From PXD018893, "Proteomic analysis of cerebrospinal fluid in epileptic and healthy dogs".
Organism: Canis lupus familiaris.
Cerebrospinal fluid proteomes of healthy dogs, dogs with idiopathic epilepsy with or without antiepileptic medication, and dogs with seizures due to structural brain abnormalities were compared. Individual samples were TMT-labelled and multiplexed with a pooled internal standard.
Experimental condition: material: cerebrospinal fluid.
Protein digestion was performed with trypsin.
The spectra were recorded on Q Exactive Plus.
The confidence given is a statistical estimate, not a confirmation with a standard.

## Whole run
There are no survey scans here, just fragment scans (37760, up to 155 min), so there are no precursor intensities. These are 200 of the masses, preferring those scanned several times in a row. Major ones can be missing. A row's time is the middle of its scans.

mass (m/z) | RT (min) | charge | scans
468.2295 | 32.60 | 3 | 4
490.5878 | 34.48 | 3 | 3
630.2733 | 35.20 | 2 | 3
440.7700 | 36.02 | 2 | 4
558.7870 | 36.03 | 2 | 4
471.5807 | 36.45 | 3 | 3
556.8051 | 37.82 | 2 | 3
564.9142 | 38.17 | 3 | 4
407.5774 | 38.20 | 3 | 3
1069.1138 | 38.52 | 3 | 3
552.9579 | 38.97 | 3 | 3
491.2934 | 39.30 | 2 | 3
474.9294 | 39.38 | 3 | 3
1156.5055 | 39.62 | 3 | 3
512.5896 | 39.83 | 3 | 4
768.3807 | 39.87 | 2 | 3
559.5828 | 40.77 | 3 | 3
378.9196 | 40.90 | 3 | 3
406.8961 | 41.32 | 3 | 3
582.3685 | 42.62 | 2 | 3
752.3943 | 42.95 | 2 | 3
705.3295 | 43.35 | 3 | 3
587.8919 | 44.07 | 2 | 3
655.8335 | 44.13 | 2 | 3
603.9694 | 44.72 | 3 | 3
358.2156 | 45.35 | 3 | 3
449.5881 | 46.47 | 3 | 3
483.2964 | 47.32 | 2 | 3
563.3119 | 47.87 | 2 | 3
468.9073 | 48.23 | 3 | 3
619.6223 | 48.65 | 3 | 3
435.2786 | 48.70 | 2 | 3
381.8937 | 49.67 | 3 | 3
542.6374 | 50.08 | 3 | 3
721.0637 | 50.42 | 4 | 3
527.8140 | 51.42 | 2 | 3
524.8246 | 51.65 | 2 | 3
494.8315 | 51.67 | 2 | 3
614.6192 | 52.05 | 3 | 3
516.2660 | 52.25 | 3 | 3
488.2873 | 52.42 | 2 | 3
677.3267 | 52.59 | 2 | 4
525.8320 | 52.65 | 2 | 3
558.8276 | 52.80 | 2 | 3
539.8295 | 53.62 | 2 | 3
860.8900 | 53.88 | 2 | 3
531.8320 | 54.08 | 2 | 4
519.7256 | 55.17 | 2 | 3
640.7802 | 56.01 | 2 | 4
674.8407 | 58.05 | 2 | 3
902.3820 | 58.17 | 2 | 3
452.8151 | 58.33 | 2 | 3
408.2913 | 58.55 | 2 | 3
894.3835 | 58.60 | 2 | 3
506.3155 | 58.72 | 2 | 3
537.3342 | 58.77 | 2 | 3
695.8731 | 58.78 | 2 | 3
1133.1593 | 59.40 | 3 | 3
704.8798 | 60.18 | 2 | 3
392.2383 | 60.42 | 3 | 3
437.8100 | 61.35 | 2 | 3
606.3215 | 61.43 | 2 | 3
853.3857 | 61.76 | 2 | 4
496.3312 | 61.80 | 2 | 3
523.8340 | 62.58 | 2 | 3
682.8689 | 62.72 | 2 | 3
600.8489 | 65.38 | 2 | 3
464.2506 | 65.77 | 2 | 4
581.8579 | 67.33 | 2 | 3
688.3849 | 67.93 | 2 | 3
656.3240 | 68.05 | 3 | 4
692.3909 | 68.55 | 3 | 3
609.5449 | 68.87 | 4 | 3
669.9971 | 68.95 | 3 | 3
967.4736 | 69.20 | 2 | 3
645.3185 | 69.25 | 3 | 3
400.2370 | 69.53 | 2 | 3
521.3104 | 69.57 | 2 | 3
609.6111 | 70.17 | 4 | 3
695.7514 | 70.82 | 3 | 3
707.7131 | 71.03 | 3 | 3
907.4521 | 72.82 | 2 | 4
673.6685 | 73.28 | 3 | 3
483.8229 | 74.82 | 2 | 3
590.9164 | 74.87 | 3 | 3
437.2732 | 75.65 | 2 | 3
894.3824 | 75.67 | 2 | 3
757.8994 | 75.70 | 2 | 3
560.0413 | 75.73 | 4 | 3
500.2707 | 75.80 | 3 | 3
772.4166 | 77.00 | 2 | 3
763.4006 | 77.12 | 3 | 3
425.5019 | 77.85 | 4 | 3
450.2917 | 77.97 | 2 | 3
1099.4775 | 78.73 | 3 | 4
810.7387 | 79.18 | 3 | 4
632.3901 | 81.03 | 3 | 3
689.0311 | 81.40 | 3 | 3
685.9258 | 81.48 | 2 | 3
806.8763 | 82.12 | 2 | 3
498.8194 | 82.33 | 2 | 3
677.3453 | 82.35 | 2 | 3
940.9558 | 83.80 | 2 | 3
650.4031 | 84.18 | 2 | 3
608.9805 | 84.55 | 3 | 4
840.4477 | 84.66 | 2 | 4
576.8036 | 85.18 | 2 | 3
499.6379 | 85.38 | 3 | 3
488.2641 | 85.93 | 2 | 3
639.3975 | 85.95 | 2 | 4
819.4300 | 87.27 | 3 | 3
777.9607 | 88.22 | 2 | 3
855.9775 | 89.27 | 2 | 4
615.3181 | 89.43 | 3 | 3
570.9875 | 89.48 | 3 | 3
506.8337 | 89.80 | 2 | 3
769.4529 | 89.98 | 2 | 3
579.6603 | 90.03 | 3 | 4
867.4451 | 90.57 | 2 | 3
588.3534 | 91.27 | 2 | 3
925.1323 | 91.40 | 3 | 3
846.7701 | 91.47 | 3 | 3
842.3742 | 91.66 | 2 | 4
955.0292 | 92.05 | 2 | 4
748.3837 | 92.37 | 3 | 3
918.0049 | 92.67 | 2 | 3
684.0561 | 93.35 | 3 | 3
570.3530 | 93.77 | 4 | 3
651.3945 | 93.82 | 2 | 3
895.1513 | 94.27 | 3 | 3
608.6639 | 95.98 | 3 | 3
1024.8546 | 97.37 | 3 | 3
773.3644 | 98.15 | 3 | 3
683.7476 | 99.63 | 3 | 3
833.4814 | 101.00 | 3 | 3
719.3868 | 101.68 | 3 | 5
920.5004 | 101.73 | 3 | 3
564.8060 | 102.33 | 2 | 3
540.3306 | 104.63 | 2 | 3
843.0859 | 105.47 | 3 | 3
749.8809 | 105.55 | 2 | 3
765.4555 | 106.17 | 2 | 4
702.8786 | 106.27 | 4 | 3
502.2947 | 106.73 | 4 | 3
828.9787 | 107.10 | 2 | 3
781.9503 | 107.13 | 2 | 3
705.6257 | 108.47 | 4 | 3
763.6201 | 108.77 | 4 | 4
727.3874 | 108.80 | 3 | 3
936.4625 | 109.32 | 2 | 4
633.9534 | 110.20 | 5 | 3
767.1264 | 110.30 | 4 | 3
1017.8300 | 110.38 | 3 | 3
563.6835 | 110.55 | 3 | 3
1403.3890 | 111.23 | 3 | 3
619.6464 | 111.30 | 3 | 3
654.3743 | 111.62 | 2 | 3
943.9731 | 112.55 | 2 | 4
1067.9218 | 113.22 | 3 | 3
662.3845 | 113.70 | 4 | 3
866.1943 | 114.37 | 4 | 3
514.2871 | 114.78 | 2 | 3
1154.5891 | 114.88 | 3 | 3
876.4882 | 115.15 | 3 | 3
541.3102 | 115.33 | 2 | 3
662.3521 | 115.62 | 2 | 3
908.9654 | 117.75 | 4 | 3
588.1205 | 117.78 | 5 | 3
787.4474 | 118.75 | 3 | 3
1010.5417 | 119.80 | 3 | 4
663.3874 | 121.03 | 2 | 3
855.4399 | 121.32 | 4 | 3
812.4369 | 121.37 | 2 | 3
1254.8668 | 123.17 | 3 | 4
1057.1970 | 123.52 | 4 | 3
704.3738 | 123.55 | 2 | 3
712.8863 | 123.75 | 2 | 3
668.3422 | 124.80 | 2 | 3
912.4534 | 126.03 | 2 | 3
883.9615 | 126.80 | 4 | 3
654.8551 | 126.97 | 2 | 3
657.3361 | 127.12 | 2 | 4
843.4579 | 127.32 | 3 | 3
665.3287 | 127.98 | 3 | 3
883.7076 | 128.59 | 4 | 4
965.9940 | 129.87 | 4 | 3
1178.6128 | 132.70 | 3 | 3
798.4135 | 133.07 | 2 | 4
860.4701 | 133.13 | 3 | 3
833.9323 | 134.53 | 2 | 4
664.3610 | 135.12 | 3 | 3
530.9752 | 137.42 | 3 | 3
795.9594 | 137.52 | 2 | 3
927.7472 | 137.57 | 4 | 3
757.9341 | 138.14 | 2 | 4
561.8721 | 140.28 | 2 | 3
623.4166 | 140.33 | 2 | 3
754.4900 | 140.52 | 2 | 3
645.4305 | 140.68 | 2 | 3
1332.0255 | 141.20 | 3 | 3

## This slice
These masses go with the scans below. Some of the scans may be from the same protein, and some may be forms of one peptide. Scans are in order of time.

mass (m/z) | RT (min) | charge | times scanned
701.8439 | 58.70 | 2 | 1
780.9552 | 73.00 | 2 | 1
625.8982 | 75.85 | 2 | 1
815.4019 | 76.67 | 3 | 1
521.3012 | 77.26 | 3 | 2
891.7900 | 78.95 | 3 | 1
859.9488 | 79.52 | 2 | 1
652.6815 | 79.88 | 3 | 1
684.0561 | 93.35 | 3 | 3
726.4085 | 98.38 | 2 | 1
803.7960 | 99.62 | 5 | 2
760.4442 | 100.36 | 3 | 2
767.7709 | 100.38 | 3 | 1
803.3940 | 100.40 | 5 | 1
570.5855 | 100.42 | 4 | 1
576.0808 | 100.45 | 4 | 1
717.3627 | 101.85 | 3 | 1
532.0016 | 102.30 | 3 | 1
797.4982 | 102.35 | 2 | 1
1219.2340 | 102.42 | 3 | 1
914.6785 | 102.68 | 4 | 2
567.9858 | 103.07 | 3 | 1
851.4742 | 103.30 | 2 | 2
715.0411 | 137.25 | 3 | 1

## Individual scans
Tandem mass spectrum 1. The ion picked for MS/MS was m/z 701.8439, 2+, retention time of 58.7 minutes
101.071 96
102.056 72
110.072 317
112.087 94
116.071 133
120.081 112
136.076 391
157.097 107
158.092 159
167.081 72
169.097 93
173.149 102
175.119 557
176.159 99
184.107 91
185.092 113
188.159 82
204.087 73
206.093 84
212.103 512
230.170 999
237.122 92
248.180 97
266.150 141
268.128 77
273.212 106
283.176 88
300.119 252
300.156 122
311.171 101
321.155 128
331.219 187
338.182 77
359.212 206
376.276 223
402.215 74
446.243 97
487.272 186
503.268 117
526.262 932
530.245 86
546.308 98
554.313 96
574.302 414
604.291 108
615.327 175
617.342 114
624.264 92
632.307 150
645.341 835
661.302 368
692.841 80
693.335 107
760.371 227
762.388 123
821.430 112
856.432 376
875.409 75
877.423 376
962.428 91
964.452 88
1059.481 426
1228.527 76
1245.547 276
Peptide candidates:
1. (tmt)-EQQFN(deam)STYR [0.99]
Source protein: Ig-like domain-containing protein (A0A8I3RZV0)
Ion assignments:
y1 175.119
y2 338.182
y4 526.262
b1 359.212
b2 487.272
b3 615.327
b4 762.388
b5 877.423
b6 964.452
y1-NH3 158.092
y2-NH3 321.155
y5-NH3 624.264
a1 331.219
parent-H2O(2+) 692.841
parent-NH3(2+) 693.335
Q immonium 101.071
E immonium 102.056
R-NH3 immonium 112.087
F immonium 120.081
Y immonium 136.076
intact tag 230.170

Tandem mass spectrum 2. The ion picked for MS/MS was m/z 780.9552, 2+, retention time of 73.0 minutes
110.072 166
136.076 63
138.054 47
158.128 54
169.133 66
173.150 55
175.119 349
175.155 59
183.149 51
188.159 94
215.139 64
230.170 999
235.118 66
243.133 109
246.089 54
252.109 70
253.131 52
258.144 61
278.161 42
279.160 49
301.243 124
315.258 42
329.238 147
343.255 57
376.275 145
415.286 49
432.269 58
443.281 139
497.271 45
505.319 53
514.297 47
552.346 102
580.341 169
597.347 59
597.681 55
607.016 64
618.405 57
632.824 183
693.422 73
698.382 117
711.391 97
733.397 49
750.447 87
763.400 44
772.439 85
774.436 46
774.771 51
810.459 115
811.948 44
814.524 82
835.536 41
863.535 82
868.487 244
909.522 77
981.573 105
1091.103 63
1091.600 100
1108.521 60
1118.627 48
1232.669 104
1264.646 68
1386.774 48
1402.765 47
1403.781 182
Peptide candidates:
1. (tmt)-VNHIGLPSPIER [0.99]
Source protein: Ig-like domain-containing protein (A0A8I3RZV0)
Ion assignments:
y1 175.119
y4 514.297
y6 698.382
y8 868.487
y9 981.573
y10 1118.627
y11 1232.669
b1 329.238
b2 443.281
b3 580.341
b4 693.422
b5 750.447
b6 863.535
b6(2+) 432.269
y4-NH3 497.271
a1 301.243
a2 415.286
a3 552.346
a6 835.536
parent-NH3(2+) 772.439
H immonium 110.072
intact tag 230.170

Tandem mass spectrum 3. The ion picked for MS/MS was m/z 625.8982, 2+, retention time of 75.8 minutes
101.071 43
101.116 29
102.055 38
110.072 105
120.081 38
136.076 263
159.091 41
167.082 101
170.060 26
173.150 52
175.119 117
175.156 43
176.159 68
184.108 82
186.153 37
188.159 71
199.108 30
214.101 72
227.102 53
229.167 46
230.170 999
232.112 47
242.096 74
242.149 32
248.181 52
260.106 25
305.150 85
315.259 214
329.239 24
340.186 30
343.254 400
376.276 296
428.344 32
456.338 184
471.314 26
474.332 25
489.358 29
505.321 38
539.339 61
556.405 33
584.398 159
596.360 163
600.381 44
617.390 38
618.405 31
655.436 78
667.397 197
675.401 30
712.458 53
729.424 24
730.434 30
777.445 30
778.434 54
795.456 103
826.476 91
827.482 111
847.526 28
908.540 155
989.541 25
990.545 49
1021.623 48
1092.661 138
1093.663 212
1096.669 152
Peptide candidates:
1. (tmt)-LLQAGYK(tmt) [0.99]
Source protein: Prothrombin (F2, A0A8C0SEK6)
Ion assignments:
y1 376.276
y2 539.339
y3 596.360
y4 667.397
y5 795.456
y6 908.540
b1 343.254
b2 456.338
b3 584.398
b4 655.436
b5 712.458
y5-NH3 778.434
a1 315.259
a2 428.344
a3 556.405
parent-NH3(2+) 617.390
LQ internal 242.149
Q immonium 101.071
Y immonium 136.076
intact tag 230.170

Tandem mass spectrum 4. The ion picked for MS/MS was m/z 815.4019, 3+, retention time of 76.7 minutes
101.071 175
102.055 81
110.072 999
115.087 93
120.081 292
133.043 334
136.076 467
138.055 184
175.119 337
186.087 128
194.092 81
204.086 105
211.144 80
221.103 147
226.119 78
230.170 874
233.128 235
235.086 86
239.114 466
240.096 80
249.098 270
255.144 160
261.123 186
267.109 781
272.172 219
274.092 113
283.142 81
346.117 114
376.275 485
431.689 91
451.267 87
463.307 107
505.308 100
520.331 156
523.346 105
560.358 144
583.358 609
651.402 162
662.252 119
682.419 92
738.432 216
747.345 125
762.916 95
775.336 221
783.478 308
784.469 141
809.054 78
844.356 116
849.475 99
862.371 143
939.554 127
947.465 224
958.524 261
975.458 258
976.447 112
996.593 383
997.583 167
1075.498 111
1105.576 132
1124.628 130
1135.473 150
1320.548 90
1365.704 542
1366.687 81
Peptide candidates:
1. REEC(cam)SISLC(cam)GQQGGVTVPLTPR [0.99]
Source protein: Prothrombin (F2, A0A8C0SEK6)
Ion assignments:
y1 175.119
y2 272.172
y5 583.358
y6 682.419
y7 783.478
y9 939.554
y10 996.593
y11 1124.628
b5 662.252
b6 775.336
b7 862.371
b7(2+) 431.689
b8 975.458
b9 1135.473
b11 1320.548
y2-NH3 255.144
b7-H2O 844.356
a6 747.345
a8 947.465
C(cam)GQ internal 346.117
Q immonium 101.071
E immonium 102.055
C(cam) immonium 133.043

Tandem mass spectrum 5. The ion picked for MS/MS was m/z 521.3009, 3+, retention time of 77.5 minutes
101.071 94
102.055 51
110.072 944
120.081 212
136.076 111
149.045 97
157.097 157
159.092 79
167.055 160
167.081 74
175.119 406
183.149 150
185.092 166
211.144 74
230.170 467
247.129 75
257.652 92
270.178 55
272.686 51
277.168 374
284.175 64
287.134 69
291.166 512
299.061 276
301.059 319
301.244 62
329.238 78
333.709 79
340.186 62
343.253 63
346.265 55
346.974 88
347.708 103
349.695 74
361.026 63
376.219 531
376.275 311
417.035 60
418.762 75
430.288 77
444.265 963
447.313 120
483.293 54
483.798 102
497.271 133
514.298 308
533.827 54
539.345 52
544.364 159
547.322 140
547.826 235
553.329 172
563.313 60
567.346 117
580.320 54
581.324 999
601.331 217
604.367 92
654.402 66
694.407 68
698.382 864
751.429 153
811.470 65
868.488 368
Relative to scan 2, the neutral mass is about 0.99 Da heavier. The peaks in common include that scan's b1, y1, y4, y6 and y8. Moved by the same mass: that scan's b2 to 444.265, b3 to 581.324, b4 to 694.407, b5 to 751.429.
Peptide candidates:
1. (tmt)-VN(deam)HIGLPSPIER [0.99]
Source protein: Ig-like domain-containing protein (A0A8I3RZV0)
Ion assignments:
y1 175.119
y4 514.298
y4(2+) 257.652
y5 601.331
y6 698.382
y6(2+) 349.695
y7 811.470
y8 868.488
b1 329.238
b2 444.265
b3 581.324
b3(2+) 291.166
b4 694.407
b4(2+) 347.708
b5 751.429
b5(2+) 376.219
y2-NH3 287.134
y4-NH3 497.271
b3-H2O 563.313
a1 301.244
a3 553.329
PS-CO internal 157.097
PS-H2O internal 167.081
LP-CO internal 183.149
PS internal 185.092
LP internal 211.144
PIE internal 340.186
E immonium 102.055
H immonium 110.072
intact tag 230.170

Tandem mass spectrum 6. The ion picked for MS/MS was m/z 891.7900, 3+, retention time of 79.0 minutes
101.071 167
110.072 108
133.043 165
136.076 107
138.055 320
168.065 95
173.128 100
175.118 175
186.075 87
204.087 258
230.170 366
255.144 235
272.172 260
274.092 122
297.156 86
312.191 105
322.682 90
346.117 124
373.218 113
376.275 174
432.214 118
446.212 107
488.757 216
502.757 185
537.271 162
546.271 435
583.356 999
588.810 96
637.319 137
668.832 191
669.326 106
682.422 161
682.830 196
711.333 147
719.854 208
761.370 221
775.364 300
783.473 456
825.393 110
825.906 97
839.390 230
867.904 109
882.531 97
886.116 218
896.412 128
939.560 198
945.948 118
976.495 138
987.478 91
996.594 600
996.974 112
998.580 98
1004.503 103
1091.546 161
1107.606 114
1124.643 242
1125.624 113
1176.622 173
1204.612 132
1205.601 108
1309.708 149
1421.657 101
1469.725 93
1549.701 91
Against scan 4, this peptide measures about 229.16 Da heavier. Shared peaks include scan 4's y1, y2, y5, y6, y7, y9, y10 and y11. Moved by the same mass, divided by the ion's charge: scan 4's b6 to 1004.503, b7 to 1091.546, b7(2+) to 546.271, b8 to 1204.612, b11 to 1549.701.
Peptide candidates:
1. (tmt)-REEC(cam)SISLC(cam)GQQGGVTVPLTPR [0.99]
Source protein: Prothrombin (F2, A0A8C0SEK6)
Ion assignments:
y1 175.118
y2 272.172
y3 373.218
y5 583.356
y6 682.422
y7 783.473
y8 882.531
y9 939.560
y10 996.594
y11 1124.643
y13 1309.708
y14 1469.725
b3(2+) 322.682
b5(2+) 446.212
b6 1004.503
b6(2+) 502.757
b7 1091.546
b7(2+) 546.271
b8 1204.612
b9(2+) 682.830
b10 1421.657
b10(2+) 711.333
b11 1549.701
b11(2+) 775.364
b12(2+) 839.390
b13(2+) 867.904
b14(2+) 896.412
b15(2+) 945.948
y2-NH3 255.144
y11-NH3 1107.606
b6-NH3 987.478
b7-H2O(2+) 537.271
a8 1176.622
parent-NH3(3+) 886.116
PLT internal 312.191
C(cam)GQ internal 346.117
Q immonium 101.071
C(cam) immonium 133.043
intact tag 230.170

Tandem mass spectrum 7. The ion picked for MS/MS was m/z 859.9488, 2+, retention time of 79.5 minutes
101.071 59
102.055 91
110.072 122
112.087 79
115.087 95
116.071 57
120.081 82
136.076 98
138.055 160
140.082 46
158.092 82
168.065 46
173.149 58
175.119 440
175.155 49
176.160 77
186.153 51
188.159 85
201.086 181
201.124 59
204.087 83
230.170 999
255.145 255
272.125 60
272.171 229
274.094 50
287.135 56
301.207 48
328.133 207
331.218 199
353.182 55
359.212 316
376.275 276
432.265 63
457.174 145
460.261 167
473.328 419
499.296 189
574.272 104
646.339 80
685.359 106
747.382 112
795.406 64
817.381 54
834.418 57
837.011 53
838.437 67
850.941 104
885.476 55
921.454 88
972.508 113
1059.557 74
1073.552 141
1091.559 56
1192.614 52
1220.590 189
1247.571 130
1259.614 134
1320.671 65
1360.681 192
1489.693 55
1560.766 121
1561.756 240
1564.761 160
Peptide candidates:
1. (tmt)-ETWTSSIGEVQPR [0.99]
Source protein: Prothrombin (F2, A0A8C0SEK6)
Ion assignments:
y1 175.119
y2 272.171
y4 499.296
y6 685.359
y8 885.476
y9 972.508
y10 1073.552
y12 1360.681
b1 359.212
b2 460.261
b3 646.339
b4 747.382
b5 834.418
b6 921.454
b8 1091.559
b9 1220.590
y1-NH3 158.092
y2-NH3 255.145
a1 331.218
a2 432.265
parent-H2O(2+) 850.941
Q immonium 101.071
E immonium 102.055
R-NH3 immonium 112.087
intact tag 230.170

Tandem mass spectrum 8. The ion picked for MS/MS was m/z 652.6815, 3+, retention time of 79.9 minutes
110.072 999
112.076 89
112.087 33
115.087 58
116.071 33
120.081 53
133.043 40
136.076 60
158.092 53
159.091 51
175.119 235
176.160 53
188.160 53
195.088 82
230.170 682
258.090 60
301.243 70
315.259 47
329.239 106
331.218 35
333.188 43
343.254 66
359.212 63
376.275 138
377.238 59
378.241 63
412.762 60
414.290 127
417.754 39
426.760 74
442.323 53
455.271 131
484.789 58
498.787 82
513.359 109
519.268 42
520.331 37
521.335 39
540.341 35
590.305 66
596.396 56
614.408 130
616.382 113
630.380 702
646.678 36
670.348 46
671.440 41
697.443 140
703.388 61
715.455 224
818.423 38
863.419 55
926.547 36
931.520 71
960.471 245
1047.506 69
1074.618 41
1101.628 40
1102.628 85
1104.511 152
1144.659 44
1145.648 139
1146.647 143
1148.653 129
Peptide candidates:
1. (tmt)-LAVTTHGSPC(cam)LAWASR [0.99]
Source protein: Prothrombin (F2, A0A8C0SEK6)
Ion assignments:
y1 175.119
y3 333.188
y4 519.268
y5 590.305
y6 703.388
y7 863.419
y8 960.471
y9 1047.506
b1 343.254
b2 414.290
b3 513.359
b4 614.408
b5 715.455
b6(2+) 426.760
b7(2+) 455.271
b8(2+) 498.787
y1-NH3 158.092
b4-H2O 596.396
b5-H2O 697.443
b6-H2O(2+) 417.754
a1 315.259
parent-H2O(3+) 646.678
HG internal 195.088
PC(cam) internal 258.090
H immonium 110.072
R-NH3 immonium 112.087
C(cam) immonium 133.043
W immonium 159.091
intact tag 230.170

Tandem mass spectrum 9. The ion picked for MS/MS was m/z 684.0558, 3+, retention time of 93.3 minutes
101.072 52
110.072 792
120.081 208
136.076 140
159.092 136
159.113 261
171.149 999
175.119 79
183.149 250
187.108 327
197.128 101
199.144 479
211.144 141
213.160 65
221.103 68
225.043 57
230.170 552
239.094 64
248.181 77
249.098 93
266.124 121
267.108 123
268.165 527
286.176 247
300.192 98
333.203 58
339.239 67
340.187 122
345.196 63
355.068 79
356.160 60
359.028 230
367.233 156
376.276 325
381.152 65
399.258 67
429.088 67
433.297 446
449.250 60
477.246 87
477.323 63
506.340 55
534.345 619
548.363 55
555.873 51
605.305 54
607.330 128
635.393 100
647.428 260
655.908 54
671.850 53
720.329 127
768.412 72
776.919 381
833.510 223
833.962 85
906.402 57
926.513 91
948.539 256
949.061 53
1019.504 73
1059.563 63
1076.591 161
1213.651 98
Peptide candidates:
1. VVSVLPIEHQDWLTGK(tmt) [0.99]
Source protein: Ig-like domain-containing protein (A0A8I3RZV0)
Ion assignments:
y1 376.276
y2 433.297
y3 534.345
y4 647.428
y5 833.510
y6 948.539
y7 1076.591
y8 1213.651
y8(2+) 607.330
y9(2+) 671.850
y11(2+) 776.919
y14(2+) 926.513
b2 199.144
b3 286.176
y7-NH3 1059.563
y11-NH3(2+) 768.412
b3-H2O 268.165
b4-H2O 367.233
a2 171.149
VS-CO internal 159.113
LP-CO internal 183.149
VS internal 187.108
LP internal 211.144
VL internal 213.160
EH-H2O internal 249.098
HQ internal 266.124
EH internal 267.108
SVL internal 300.192
PIE internal 340.187
HQD internal 381.152
VSVL internal 399.258
PIEH internal 477.246
PIEHQ internal 605.305
PIEHQD internal 720.329
Q immonium 101.072
H immonium 110.072
W immonium 159.092
intact tag 230.170

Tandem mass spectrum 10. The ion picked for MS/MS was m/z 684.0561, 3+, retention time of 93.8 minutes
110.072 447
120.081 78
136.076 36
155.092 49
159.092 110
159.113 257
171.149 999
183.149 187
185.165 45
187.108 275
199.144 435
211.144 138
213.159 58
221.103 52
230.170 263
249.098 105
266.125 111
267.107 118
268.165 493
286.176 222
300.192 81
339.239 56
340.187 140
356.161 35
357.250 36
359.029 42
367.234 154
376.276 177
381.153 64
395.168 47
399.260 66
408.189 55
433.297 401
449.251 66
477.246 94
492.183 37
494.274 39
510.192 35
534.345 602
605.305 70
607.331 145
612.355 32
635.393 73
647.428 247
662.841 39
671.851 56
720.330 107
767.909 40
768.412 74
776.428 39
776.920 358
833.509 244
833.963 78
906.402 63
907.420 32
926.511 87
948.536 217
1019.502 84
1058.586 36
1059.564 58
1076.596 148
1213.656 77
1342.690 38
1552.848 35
The same precursor as scan 9. Shared peaks include scan 9's y5, y6, y7, y8, y8(2+), y9(2+), y11(2+) and y14(2+).
Peptide candidates:
1. VVSVLPIEHQDWLTGK(tmt) [0.99]
Source protein: Ig-like domain-containing protein (A0A8I3RZV0)
Ion assignments:
y1 376.276
y2 433.297
y3 534.345
y4 647.428
y5 833.509
y6 948.536
y7 1076.596
y8 1213.656
y8(2+) 607.331
y9 1342.690
y9(2+) 671.851
y11(2+) 776.920
y14(2+) 926.511
b2 199.144
b3 286.176
y7-H2O 1058.586
y7-NH3 1059.564
y9-H2O(2+) 662.841
y11-H2O(2+) 767.909
y11-NH3(2+) 768.412
b3-H2O 268.165
b4-H2O 367.234
a2 171.149
VS-CO internal 159.113
LP-CO internal 183.149
VL-CO internal 185.165
VS internal 187.108
LP internal 211.144
VL internal 213.159
EH-H2O internal 249.098
HQ internal 266.125
EH internal 267.107
SVL internal 300.192
PIE internal 340.187
HQD internal 381.153
EHQ internal 395.168
VSVL internal 399.260
PIEH internal 477.246
EHQD internal 510.192
PIEHQ internal 605.305
PIEHQD internal 720.330
H immonium 110.072
W immonium 159.092
intact tag 230.170

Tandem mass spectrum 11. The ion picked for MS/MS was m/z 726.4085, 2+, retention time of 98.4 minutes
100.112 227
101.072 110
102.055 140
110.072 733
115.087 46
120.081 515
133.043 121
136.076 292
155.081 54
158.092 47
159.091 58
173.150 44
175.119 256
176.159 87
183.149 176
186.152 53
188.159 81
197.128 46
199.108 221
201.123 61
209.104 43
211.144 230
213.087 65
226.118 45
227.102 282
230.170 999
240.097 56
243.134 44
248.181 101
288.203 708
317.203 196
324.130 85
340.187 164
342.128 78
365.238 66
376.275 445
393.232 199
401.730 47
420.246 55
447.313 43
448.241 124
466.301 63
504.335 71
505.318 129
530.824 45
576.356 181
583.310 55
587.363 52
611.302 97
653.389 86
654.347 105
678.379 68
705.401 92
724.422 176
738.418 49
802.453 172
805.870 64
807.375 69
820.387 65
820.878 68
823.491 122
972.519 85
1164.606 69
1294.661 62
Peptide candidates:
1. (tmt)-YIFAVPEDIR [0.99]
Source protein: Cadherin-5 (CDH5, A0A8C0TC63)
Ion assignments:
y1 175.119
y2 288.203
b1 393.232
b3 653.389
b4 724.422
b5 823.491
b8 1164.606
y1-NH3 158.092
a1 365.238
PED internal 342.128
E immonium 102.055
F immonium 120.081
Y immonium 136.076
intact tag 230.170

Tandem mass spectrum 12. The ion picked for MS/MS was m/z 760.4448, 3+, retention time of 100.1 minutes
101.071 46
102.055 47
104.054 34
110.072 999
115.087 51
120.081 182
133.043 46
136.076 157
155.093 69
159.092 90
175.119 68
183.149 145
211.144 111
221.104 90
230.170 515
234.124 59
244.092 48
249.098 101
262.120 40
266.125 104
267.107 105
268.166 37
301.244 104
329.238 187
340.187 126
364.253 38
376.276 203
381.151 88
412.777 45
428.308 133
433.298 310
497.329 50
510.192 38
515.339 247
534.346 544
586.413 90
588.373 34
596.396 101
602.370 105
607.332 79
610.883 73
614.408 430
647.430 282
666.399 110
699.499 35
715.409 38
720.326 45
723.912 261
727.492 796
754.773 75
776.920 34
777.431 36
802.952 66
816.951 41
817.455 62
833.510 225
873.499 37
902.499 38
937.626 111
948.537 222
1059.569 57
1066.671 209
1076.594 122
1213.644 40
Against scan 10, the neutral mass is about 229.17 Da heavier. The peaks in common include scan 10's y3, y4, y5, y6, y7, y8, y8(2+) and y11(2+). Moved by the same mass: scan 10's b2 to 428.308, b3 to 515.339.
Peptide candidates:
1. (tmt)-VVSVLPIEHQDWLTGK(tmt) [0.99]
Source protein: Ig-like domain-containing protein (A0A8I3RZV0)
Ion assignments:
y1 376.276
y2 433.298
y3 534.346
y4 647.430
y5 833.510
y6 948.537
y7 1076.594
y8 1213.644
y8(2+) 607.332
y11(2+) 776.920
b1 329.238
b2 428.308
b3 515.339
b4 614.408
b5 727.492
b7 937.626
b8 1066.671
b9(2+) 602.370
b10(2+) 666.399
b11(2+) 723.912
b12(2+) 816.951
b13(2+) 873.499
y7-NH3 1059.569
b3-H2O 497.329
b4-H2O 596.396
a1 301.244
a4 586.413
a5 699.499
parent-NH3(3+) 754.773
LP-CO internal 183.149
LP internal 211.144
QD internal 244.092
EH-H2O internal 249.098
HQ internal 266.125
EH internal 267.107
PIE internal 340.187
HQD internal 381.151
EHQD internal 510.192
Q immonium 101.071
E immonium 102.055
H immonium 110.072
W immonium 159.092
intact tag 230.170
b12(2+)+i 817.455

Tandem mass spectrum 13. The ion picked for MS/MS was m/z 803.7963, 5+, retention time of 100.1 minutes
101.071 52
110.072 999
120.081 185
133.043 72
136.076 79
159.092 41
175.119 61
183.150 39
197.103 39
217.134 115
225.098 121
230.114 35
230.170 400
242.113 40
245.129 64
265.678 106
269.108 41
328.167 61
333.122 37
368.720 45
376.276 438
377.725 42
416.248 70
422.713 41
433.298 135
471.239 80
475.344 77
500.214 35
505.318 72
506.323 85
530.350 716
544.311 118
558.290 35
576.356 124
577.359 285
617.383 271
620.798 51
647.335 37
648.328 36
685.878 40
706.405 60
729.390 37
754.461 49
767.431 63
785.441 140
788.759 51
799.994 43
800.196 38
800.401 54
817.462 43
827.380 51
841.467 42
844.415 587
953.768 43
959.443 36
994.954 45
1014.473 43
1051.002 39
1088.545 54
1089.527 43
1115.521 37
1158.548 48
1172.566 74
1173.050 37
Peptide candidates:
1. (tmt)-WQQGDPFTC(cam)AVMHEALQNHYTDLSLSHSPGK(tmt) at M+2 [0.90]
Source protein: Ig-like domain-containing protein (A0A8I3RZV0)
Ion assignments:
y1 376.276
y2 433.298
y3 530.350
y3(2+) 265.678
y4 617.383
y5(2+) 377.725
y6 841.467
y11(2+) 685.878
b1 416.248
b2 544.311
b4 729.390
b5 844.415
b7 1088.545
b16(2+) 1051.002
b19(3+) 827.380
b22(3+) 953.768
y5-H2O(2+) 368.720
b8-NH3 1172.566
parent-NH3(5+) 799.994
SH-CO internal 197.103
PF-CO internal 217.134
SH internal 225.098
SPG internal 242.113
PF internal 245.129
MH internal 269.108
TC(cam)A internal 333.122
Q immonium 101.071
H immonium 110.072
F immonium 120.081
C(cam) immonium 133.043
Y immonium 136.076
W immonium 159.092
intact tag 230.170
parent-NH3(5+)+i 800.196
parent-NH3(5+)+2i 800.401

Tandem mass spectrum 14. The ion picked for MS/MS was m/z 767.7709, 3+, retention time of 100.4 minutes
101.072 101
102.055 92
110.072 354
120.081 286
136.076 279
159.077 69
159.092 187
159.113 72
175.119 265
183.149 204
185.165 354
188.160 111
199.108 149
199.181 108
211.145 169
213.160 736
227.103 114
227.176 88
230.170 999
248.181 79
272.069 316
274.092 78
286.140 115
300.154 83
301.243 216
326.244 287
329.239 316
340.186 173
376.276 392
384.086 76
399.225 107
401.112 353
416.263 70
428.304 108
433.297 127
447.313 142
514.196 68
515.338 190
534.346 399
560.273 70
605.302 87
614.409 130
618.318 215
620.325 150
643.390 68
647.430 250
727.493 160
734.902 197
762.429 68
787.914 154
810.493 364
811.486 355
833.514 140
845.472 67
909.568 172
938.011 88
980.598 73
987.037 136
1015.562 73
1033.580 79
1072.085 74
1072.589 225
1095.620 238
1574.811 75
Compared with scan 12, this peptide measures about 21.98 Da heavier. Shared peaks include scan 12's b3, b4, b5, y1, y2, y3, y4 and y5. Shifted by that mass, divided by the ion's charge: that scan's b11(2+) to 734.902, y8(2+) to 618.318, y11(2+) to 787.914.
Peptide candidates:
1. (tmt)-VVSVLPIEHQDWLTGK(tmt), carrying a sodium ion in place of a proton (+21.982 Da) at an undetermined site [0.90]
Source protein: Ig-like domain-containing protein (A0A8I3RZV0)
Ion assignments:
y1 376.276
y2 433.297
y3 534.346
y4 647.430
y5 833.514
y8(2+) 618.318
y11 1574.811
y11(2+) 787.914
y15(2+) 987.037
b1 329.239
b2 428.304
b3 515.338
b4 614.409
b5 727.493
b11(2+) 734.902
a1 301.243
PIE internal 340.186
PIEHQ internal 605.302
Q immonium 101.072
E immonium 102.055
H immonium 110.072
W immonium 159.092
intact tag 230.170

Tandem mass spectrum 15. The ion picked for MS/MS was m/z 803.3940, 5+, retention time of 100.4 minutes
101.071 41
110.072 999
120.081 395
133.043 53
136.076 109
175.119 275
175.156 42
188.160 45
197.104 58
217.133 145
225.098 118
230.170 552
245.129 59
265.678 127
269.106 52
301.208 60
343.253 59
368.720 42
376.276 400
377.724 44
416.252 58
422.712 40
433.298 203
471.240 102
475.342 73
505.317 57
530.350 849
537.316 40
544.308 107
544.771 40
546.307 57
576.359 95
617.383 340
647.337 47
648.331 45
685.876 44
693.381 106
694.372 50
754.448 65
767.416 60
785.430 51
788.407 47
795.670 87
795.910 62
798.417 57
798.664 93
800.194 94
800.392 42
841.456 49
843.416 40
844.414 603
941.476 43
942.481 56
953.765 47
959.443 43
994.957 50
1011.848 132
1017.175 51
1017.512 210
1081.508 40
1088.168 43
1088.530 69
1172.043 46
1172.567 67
Peptide candidates:
1. (tmt)-WQQGDPFTC(cam)AVMHEALQNHYTDLSLSHSPGK(tmt) [0.99]
Source protein: Ig-like domain-containing protein (A0A8I3RZV0)
Ion assignments:
y1 376.276
y2 433.298
y3 530.350
y3(2+) 265.678
y4 617.383
y5 754.448
y5(2+) 377.724
y11(2+) 685.876
y12(2+) 767.416
y19(3+) 788.407
b1 416.252
b2 544.308
b5 844.414
b6 941.476
b7 1088.530
b18(2+) 1172.043
b22(3+) 953.765
y5-H2O(2+) 368.720
b8-NH3 1172.567
SH-CO internal 197.104
PF-CO internal 217.133
SH internal 225.098
PF internal 245.129
MH internal 269.106
Q immonium 101.071
H immonium 110.072
F immonium 120.081
C(cam) immonium 133.043
Y immonium 136.076
intact tag 230.170

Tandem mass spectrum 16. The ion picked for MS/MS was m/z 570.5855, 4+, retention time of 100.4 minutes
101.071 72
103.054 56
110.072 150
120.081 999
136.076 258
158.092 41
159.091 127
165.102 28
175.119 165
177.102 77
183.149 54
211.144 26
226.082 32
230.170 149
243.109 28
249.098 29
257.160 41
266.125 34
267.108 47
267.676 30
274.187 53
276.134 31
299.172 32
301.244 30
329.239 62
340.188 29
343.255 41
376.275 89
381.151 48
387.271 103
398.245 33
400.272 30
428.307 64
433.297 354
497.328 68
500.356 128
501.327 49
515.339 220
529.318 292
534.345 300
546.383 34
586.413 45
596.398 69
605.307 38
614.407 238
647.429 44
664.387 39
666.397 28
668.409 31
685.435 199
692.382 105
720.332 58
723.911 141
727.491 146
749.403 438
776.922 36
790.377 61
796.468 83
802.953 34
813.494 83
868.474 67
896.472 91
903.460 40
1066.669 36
Same neutral mass as scan 12, in a different charge state and at about the same time. Shared peaks include that scan's b8, b10(2+), b11(2+), y1, y2, y3, y4 and y11(2+).
Peptide candidates:
1. (tmt)-VVSVLPIEHQDWLTGK(tmt) [0.99]
Source protein: Ig-like domain-containing protein (A0A8I3RZV0)
Ion assignments:
y1 376.275
y2 433.297
y3 534.345
y3(2+) 267.676
y4 647.429
y11(2+) 776.922
b1 329.239
b2 428.307
b3 515.339
b4 614.407
b5 727.491
b8 1066.669
b10(2+) 666.397
b11(2+) 723.911
b3-H2O 497.328
b4-H2O 596.398
a1 301.244
a4 586.413
PIE internal 340.188
HQD internal 381.151
PIEHQ internal 605.307
PIEHQD internal 720.332
Q immonium 101.071
H immonium 110.072
W immonium 159.091
intact tag 230.170
Probably mixed in: (tmt)-LGEYGFQNALLVR (3+), giving y1 175.119, y2 274.187, y3 387.271, y4 500.356, b3 529.318, y6 685.435, b4 692.382, b5 749.403, y7 813.494, b6 896.472

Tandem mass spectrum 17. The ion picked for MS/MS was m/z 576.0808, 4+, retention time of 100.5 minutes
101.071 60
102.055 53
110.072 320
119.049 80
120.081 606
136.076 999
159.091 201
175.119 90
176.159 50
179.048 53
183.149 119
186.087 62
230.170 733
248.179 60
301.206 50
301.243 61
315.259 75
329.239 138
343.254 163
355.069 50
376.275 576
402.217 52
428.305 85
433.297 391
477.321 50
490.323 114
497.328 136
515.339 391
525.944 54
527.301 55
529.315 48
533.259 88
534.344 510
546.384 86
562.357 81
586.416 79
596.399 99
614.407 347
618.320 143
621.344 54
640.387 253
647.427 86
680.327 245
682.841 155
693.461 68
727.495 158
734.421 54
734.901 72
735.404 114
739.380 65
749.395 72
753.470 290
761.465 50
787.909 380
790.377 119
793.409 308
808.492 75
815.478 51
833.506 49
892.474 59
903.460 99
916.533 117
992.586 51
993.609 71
Same neutral mass as scan 14, at another charge and at about the same time. Recurring here: scan 14's b11(2+), y1, y2, y3, y4, y5, y8(2+) and y11(2+).
Peptide candidates:
1. (tmt)-VVSVLPIEHQDWLTGK(tmt) plus a sodium ion in place of a proton (+21.982 Da), site not determined [0.90]
Source protein: Ig-like domain-containing protein (A0A8I3RZV0)
Ion assignments:
y1 376.275
y2 433.297
y3 534.344
y4 647.427
y5 833.506
y8(2+) 618.320
y9(2+) 682.841
y10(2+) 739.380
y11(2+) 787.909
b1 329.239
b2 428.305
b3 515.339
b4 614.407
b5 727.495
b11(2+) 734.901
b3-H2O 497.328
b4-H2O 596.399
a1 301.243
a4 586.416
Q immonium 101.071
E immonium 102.055
H immonium 110.072
W immonium 159.091
intact tag 230.170
b11(2+)+i 735.404

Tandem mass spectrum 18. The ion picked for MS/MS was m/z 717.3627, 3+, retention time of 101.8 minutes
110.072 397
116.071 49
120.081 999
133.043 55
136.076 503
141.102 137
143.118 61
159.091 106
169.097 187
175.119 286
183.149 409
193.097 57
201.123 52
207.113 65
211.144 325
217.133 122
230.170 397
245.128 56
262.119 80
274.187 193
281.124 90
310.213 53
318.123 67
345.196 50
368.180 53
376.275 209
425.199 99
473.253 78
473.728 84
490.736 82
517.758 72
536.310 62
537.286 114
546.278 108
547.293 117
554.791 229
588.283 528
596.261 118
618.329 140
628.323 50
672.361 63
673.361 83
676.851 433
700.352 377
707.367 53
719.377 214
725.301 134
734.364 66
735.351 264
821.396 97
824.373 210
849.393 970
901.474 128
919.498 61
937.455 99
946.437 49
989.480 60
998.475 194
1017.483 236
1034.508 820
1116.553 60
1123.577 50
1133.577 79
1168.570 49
Peptide candidates:
1. (tmt)-DQDFNPAVPLVENFC(cam)R [0.90]
Source protein: Prothrombin (F2, A0A8C0SEK6)
Ion assignments:
y1 175.119
y4 596.261
y5 725.301
y6 824.373
y7 937.455
y8 1034.508
y8(2+) 517.758
y9 1133.577
b1 345.196
b2 473.253
b3 588.283
b4 735.351
b5 849.393
b7 1017.483
b8 1116.553
y2-NH3 318.123
a5 821.396
PA-CO internal 141.102
PA internal 169.097
PL-CO internal 183.149
PL internal 211.144
FN internal 262.119
VPL internal 310.213
F immonium 120.081
C(cam) immonium 133.043
intact tag 230.170

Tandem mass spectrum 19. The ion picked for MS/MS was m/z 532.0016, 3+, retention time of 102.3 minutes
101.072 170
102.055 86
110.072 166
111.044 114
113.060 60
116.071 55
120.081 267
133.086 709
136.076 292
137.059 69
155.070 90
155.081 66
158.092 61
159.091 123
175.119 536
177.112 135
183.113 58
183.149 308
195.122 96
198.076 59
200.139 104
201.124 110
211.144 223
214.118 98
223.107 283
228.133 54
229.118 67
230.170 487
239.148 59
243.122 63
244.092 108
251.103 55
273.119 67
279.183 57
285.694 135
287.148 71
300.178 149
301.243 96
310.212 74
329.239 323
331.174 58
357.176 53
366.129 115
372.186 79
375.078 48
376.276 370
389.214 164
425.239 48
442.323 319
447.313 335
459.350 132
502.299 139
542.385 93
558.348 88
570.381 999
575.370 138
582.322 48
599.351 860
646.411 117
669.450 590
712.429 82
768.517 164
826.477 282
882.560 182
Peptide candidates:
1. (tmt)-VLQVVNLPIVDR [0.99]
Source protein: Prothrombin (F2, A0A8C0SEK6)
Ion assignments:
y1 175.119
y3 389.214
y4 502.299
y5 599.351
y5(2+) 300.178
y6 712.429
y7 826.477
b1 329.239
b2 442.323
b3 570.381
b4 669.450
b5 768.517
b6 882.560
y1-NH3 158.092
y2-NH3 273.119
y3-NH3 372.186
y5-NH3 582.322
a1 301.243
a3 542.385
LP-CO internal 183.149
QV-CO internal 200.139
LP internal 211.144
VN internal 214.118
QV internal 228.133
PIV internal 310.212
PIVD internal 425.239
Q immonium 101.072
intact tag 230.170

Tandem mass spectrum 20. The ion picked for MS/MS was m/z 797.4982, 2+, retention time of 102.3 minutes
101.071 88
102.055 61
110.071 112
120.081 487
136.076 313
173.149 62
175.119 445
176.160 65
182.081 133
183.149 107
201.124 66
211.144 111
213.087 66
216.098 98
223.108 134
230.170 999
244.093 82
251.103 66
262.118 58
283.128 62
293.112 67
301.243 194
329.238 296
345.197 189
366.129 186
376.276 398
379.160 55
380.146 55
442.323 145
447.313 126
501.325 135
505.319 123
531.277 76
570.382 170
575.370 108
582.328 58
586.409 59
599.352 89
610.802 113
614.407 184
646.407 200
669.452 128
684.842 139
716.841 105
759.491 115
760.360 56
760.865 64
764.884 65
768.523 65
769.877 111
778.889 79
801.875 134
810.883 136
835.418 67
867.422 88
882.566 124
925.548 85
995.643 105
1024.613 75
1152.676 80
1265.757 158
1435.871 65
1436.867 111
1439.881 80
The same neutral mass as scan 19, at another charge and at about the same time. The peaks in common include scan 19's b1, b2, b3, b4, b5, b6, y1 and y5.
Peptide candidates:
1. (tmt)-VLQVVNLPIVDR [0.99]
Source protein: Prothrombin (F2, A0A8C0SEK6)
Ion assignments:
y1 175.119
y5 599.352
y8 925.548
y9 1024.613
y10 1152.676
y11 1265.757
b1 329.238
b2 442.323
b3 570.382
b4 669.452
b5 768.523
b6 882.566
b7 995.643
y5-NH3 582.328
a1 301.243
Q immonium 101.071
intact tag 230.170

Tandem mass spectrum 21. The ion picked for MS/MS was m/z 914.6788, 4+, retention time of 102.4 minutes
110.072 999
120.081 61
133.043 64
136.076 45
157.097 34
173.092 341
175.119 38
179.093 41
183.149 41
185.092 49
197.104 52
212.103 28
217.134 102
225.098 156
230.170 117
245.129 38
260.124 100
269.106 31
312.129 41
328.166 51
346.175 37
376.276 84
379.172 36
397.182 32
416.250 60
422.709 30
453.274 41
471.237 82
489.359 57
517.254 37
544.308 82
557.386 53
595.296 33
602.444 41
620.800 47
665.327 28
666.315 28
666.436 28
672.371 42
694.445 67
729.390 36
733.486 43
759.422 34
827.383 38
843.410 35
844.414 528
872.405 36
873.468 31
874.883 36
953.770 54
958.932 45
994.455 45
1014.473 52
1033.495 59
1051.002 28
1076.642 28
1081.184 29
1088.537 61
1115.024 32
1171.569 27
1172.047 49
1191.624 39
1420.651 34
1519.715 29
Compared with scan 15, this peptide measures about 357.25 Da lighter. Shared peaks include scan 15's b1, b2, b5, b7, b18(2+) and b22(3+).
Peptide candidates:
1. (tmt)-WQQGDPFTC(cam)AVMHEALQNHYTDLSLSHSPG [0.99]
Source protein: Ig-like domain-containing protein (A0A8I3RZV0)
Ion assignments:
y2 173.092
y3 260.124
y4 397.182
b1 416.250
b2 544.308
b3 672.371
b4 729.390
b5 844.414
b7 1088.537
b10 1420.651
b11 1519.715
b14(2+) 958.932
b15(2+) 994.455
b16(2+) 1051.002
b17(2+) 1115.024
b18(2+) 1172.047
b19(3+) 827.383
b22(3+) 953.770
y4-H2O 379.172
y7-H2O 666.315
b8-H2O 1171.569
SP-CO internal 157.097
SP internal 185.092
SH-CO internal 197.104
PF-CO internal 217.134
SH internal 225.098
PF internal 245.129
MH internal 269.106
SHS internal 312.129
PFT-H2O internal 328.166
PFT internal 346.175
H immonium 110.072
F immonium 120.081
C(cam) immonium 133.043
Y immonium 136.076
intact tag 230.170

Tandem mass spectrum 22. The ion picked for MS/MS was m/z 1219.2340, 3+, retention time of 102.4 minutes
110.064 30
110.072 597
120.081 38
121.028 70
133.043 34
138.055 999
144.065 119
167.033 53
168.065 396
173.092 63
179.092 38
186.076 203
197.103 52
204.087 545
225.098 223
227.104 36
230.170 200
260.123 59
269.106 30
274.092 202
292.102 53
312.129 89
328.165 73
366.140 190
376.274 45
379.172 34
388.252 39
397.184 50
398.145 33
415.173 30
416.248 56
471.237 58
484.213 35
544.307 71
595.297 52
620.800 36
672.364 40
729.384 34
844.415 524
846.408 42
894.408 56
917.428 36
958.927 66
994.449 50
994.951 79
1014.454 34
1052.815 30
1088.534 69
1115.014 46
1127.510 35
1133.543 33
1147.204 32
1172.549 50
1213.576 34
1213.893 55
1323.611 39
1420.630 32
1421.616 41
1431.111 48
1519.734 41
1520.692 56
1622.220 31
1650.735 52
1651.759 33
Same neutral mass as scan 21, at another charge and at about the same time. Shared peaks include that scan's b10, b11, b14(2+), b15(2+), b17(2+), y2, y3 and y4.
Peptide candidates:
1. (tmt)-WQQGDPFTC(cam)AVMHEALQNHYTDLSLSHSPG [0.99]
Source protein: Ig-like domain-containing protein (A0A8I3RZV0)
Ion assignments:
y2 173.092
y3 260.123
y4 397.184
y5 484.213
b1 416.248
b2 544.307
b3 672.364
b4 729.384
b5 844.415
b7 1088.534
b10 1420.630
b11 1519.734
b12 1650.735
b13(2+) 894.408
b14(2+) 958.927
b15(2+) 994.449
b17(2+) 1115.014
y4-H2O 379.172
y15-NH3 1651.759
y18-NH3(2+) 994.951
b8-NH3 1172.549
b22-NH3(2+) 1421.616
a1 388.252
SHS internal 312.129
MHE internal 398.145
NHY internal 415.173
H immonium 110.072
F immonium 120.081
C(cam) immonium 133.043
intact tag 230.170

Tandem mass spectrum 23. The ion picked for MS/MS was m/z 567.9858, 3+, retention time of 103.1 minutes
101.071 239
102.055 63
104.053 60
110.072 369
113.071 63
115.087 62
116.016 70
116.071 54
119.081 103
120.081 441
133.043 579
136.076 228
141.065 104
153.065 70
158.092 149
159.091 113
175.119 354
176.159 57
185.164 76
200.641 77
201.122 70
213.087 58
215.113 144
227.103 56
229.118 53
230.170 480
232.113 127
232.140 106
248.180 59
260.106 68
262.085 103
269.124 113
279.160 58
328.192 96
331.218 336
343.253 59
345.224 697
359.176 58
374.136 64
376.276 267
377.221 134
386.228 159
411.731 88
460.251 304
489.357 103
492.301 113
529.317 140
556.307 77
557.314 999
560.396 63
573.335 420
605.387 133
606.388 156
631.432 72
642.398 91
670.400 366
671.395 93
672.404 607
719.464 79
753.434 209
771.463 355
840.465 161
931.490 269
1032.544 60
Peptide candidates:
1. (tmt)-TPEITC(cam)VVLDLGR [0.99]
Source protein: Ig-like domain-containing protein (A0A8I3RZV0)
Ion assignments:
y1 175.119
y2 232.140
y3 345.224
y4 460.251
y5 573.335
y6 672.404
y9 1032.544
b1 331.218
b3 557.314
b4 670.400
y1-NH3 158.092
y2-NH3 215.113
y5-NH3 556.307
b5-H2O 753.434
a3 529.317
a4 642.398
LD-CO internal 201.122
PE internal 227.103
LD internal 229.118
C(cam)V-CO internal 232.113
C(cam)V internal 260.106
TC(cam) internal 262.085
C(cam)VV internal 359.176
E immonium 102.055
C(cam) immonium 133.043
intact tag 230.170

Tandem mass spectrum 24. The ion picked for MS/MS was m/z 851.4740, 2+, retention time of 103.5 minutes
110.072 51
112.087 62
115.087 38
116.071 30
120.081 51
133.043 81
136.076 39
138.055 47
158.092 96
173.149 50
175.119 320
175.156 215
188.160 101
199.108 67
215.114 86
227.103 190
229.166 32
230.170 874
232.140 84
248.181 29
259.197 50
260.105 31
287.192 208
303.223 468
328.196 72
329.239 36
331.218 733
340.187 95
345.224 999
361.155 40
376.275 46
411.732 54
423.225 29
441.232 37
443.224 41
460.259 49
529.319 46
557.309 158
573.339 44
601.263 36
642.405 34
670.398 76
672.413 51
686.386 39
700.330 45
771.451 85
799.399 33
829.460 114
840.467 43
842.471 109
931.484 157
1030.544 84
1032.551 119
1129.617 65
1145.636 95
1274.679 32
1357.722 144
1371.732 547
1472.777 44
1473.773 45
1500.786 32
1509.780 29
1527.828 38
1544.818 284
The same neutral mass as scan 23, at another charge and at about the same time. Recurring here: that scan's b1, b3, b4, y1, y2, y3, y5 and y9.
Peptide candidates:
1. (tmt)-TPEITC(cam)VVLDLGR [0.99]
Source protein: Ig-like domain-containing protein (A0A8I3RZV0)
Ion assignments:
y1 175.119
y2 232.140
y3 345.224
y5 573.339
y9 1032.551
y10 1145.636
y11 1274.679
y12 1371.732
b1 331.218
b3 557.309
b4 670.398
b5 771.451
b6 931.484
b7 1030.544
b8 1129.617
b10 1357.722
b12 1527.828
y1-NH3 158.092
y2-NH3 215.114
y3-NH3 328.196
y4-NH3 443.224
a1 303.223
a3 529.319
a4 642.405
parent-H2O(2+) 842.471
PE-CO internal 199.108
PE internal 227.103
C(cam)V internal 260.105
PEI internal 340.187
TC(cam)V internal 361.155
PEIT internal 441.232
PEITC(cam) internal 601.263
PEITC(cam)V internal 700.330
R-NH3 immonium 112.087
C(cam) immonium 133.043
intact tag 230.170

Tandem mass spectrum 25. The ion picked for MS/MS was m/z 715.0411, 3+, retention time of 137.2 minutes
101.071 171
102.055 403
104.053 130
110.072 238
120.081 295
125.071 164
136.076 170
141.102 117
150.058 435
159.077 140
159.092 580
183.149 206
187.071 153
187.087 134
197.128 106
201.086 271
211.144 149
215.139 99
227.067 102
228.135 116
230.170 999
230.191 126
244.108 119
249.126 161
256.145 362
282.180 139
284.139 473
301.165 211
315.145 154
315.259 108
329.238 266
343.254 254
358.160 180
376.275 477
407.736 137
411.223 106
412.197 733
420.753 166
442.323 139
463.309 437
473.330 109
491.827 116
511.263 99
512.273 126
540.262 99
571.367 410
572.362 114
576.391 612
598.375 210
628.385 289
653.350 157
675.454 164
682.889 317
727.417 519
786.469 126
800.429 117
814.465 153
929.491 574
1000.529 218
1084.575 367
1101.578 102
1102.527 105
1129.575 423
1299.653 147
Peptide candidates:
1. (tmt)-IVEGWDAEIGLAPWQVM [0.99]
Source protein: Prothrombin (F2, A0A8C0SEK6)
Ion assignments:
y1 150.058
y2 249.126
b1 343.254
b2 442.323
b3 571.367
b4 628.385
b5 814.465
b6 929.491
b7 1000.529
b8 1129.575
a1 315.259
a5 786.469
a8 1101.578
LAP internal 282.180
PWQ internal 412.197
PWQV internal 511.263
Q immonium 101.071
E immonium 102.055
M immonium 104.053
W immonium 159.092
intact tag 230.170

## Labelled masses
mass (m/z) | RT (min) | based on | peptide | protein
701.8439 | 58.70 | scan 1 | (tmt)-EQQFN(deam)STYR | Ig-like domain-containing protein (A0A8I3RZV0)
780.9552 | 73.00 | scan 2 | (tmt)-VNHIGLPSPIER | Ig-like domain-containing protein (A0A8I3RZV0)
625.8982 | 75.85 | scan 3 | (tmt)-LLQAGYK(tmt) | Prothrombin (A0A8C0SEK6)
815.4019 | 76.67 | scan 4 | REEC(cam)SISLC(cam)GQQGGVTVPLTPR | Prothrombin (A0A8C0SEK6)
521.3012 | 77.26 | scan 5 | (tmt)-VN(deam)HIGLPSPIER | Ig-like domain-containing protein (A0A8I3RZV0)
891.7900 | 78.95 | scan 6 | (tmt)-REEC(cam)SISLC(cam)GQQGGVTVPLTPR | Prothrombin (A0A8C0SEK6)
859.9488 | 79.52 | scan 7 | (tmt)-ETWTSSIGEVQPR | Prothrombin (A0A8C0SEK6)
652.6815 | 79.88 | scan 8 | (tmt)-LAVTTHGSPC(cam)LAWASR | Prothrombin (A0A8C0SEK6)
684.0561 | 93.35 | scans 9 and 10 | VVSVLPIEHQDWLTGK(tmt) | Ig-like domain-containing protein (A0A8I3RZV0)
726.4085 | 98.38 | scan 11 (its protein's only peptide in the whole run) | (tmt)-YIFAVPEDIR | CDH5 (rests on one peptide)
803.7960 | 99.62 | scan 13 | (tmt)-WQQGDPFTC(cam)AVMHEALQNHYTDLSLSHSPGK(tmt) at M+2 | Ig-like domain-containing protein (A0A8I3RZV0)
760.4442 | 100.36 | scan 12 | (tmt)-VVSVLPIEHQDWLTGK(tmt) | Ig-like domain-containing protein (A0A8I3RZV0)
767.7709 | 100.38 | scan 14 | (tmt)-VVSVLPIEHQDWLTGK(tmt) with a sodium ion in place of a proton (+21.982 Da); the site is not settled | Ig-like domain-containing protein (A0A8I3RZV0)
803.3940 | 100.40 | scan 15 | (tmt)-WQQGDPFTC(cam)AVMHEALQNHYTDLSLSHSPGK(tmt) | Ig-like domain-containing protein (A0A8I3RZV0)
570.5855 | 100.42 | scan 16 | (tmt)-VVSVLPIEHQDWLTGK(tmt) | Ig-like domain-containing protein (A0A8I3RZV0)
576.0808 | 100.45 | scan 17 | (tmt)-VVSVLPIEHQDWLTGK(tmt) with a sodium ion in place of a proton (+21.982 Da) (unlocalised) | Ig-like domain-containing protein (A0A8I3RZV0)
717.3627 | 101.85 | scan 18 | (tmt)-DQDFNPAVPLVENFC(cam)R | Prothrombin (A0A8C0SEK6)
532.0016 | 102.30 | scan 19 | (tmt)-VLQVVNLPIVDR | Prothrombin (A0A8C0SEK6)
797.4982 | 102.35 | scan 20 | (tmt)-VLQVVNLPIVDR | Prothrombin (A0A8C0SEK6)
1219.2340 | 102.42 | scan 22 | (tmt)-WQQGDPFTC(cam)AVMHEALQNHYTDLSLSHSPG | Ig-like domain-containing protein (A0A8I3RZV0)
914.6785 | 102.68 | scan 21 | (tmt)-WQQGDPFTC(cam)AVMHEALQNHYTDLSLSHSPG | Ig-like domain-containing protein (A0A8I3RZV0)
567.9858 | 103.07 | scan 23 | (tmt)-TPEITC(cam)VVLDLGR | Ig-like domain-containing protein (A0A8I3RZV0)
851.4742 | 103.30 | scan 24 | (tmt)-TPEITC(cam)VVLDLGR | Ig-like domain-containing protein (A0A8I3RZV0)
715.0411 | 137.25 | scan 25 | (tmt)-IVEGWDAEIGLAPWQVM | Prothrombin (A0A8C0SEK6)

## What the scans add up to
- Scans 1, 2, 5, 9, 10, 12, 13, 14, 15, 16, 17, 21, 22, 23 and 24: 6 peptides of Ig-like domain-containing protein (A0A8I3RZV0). These scans cover residues 270-282, 307-331, 337-348 and 434-464 of its 464 residues.
- Scans 3, 4, 6, 7, 8, 18, 19, 20 and 25: 7 peptides of Prothrombin (F2, A0A8C0SEK6). These scans cover residues 177-198, 225-240, 248-263, 363-379, 506-512 and 523-547 of its 636 residues.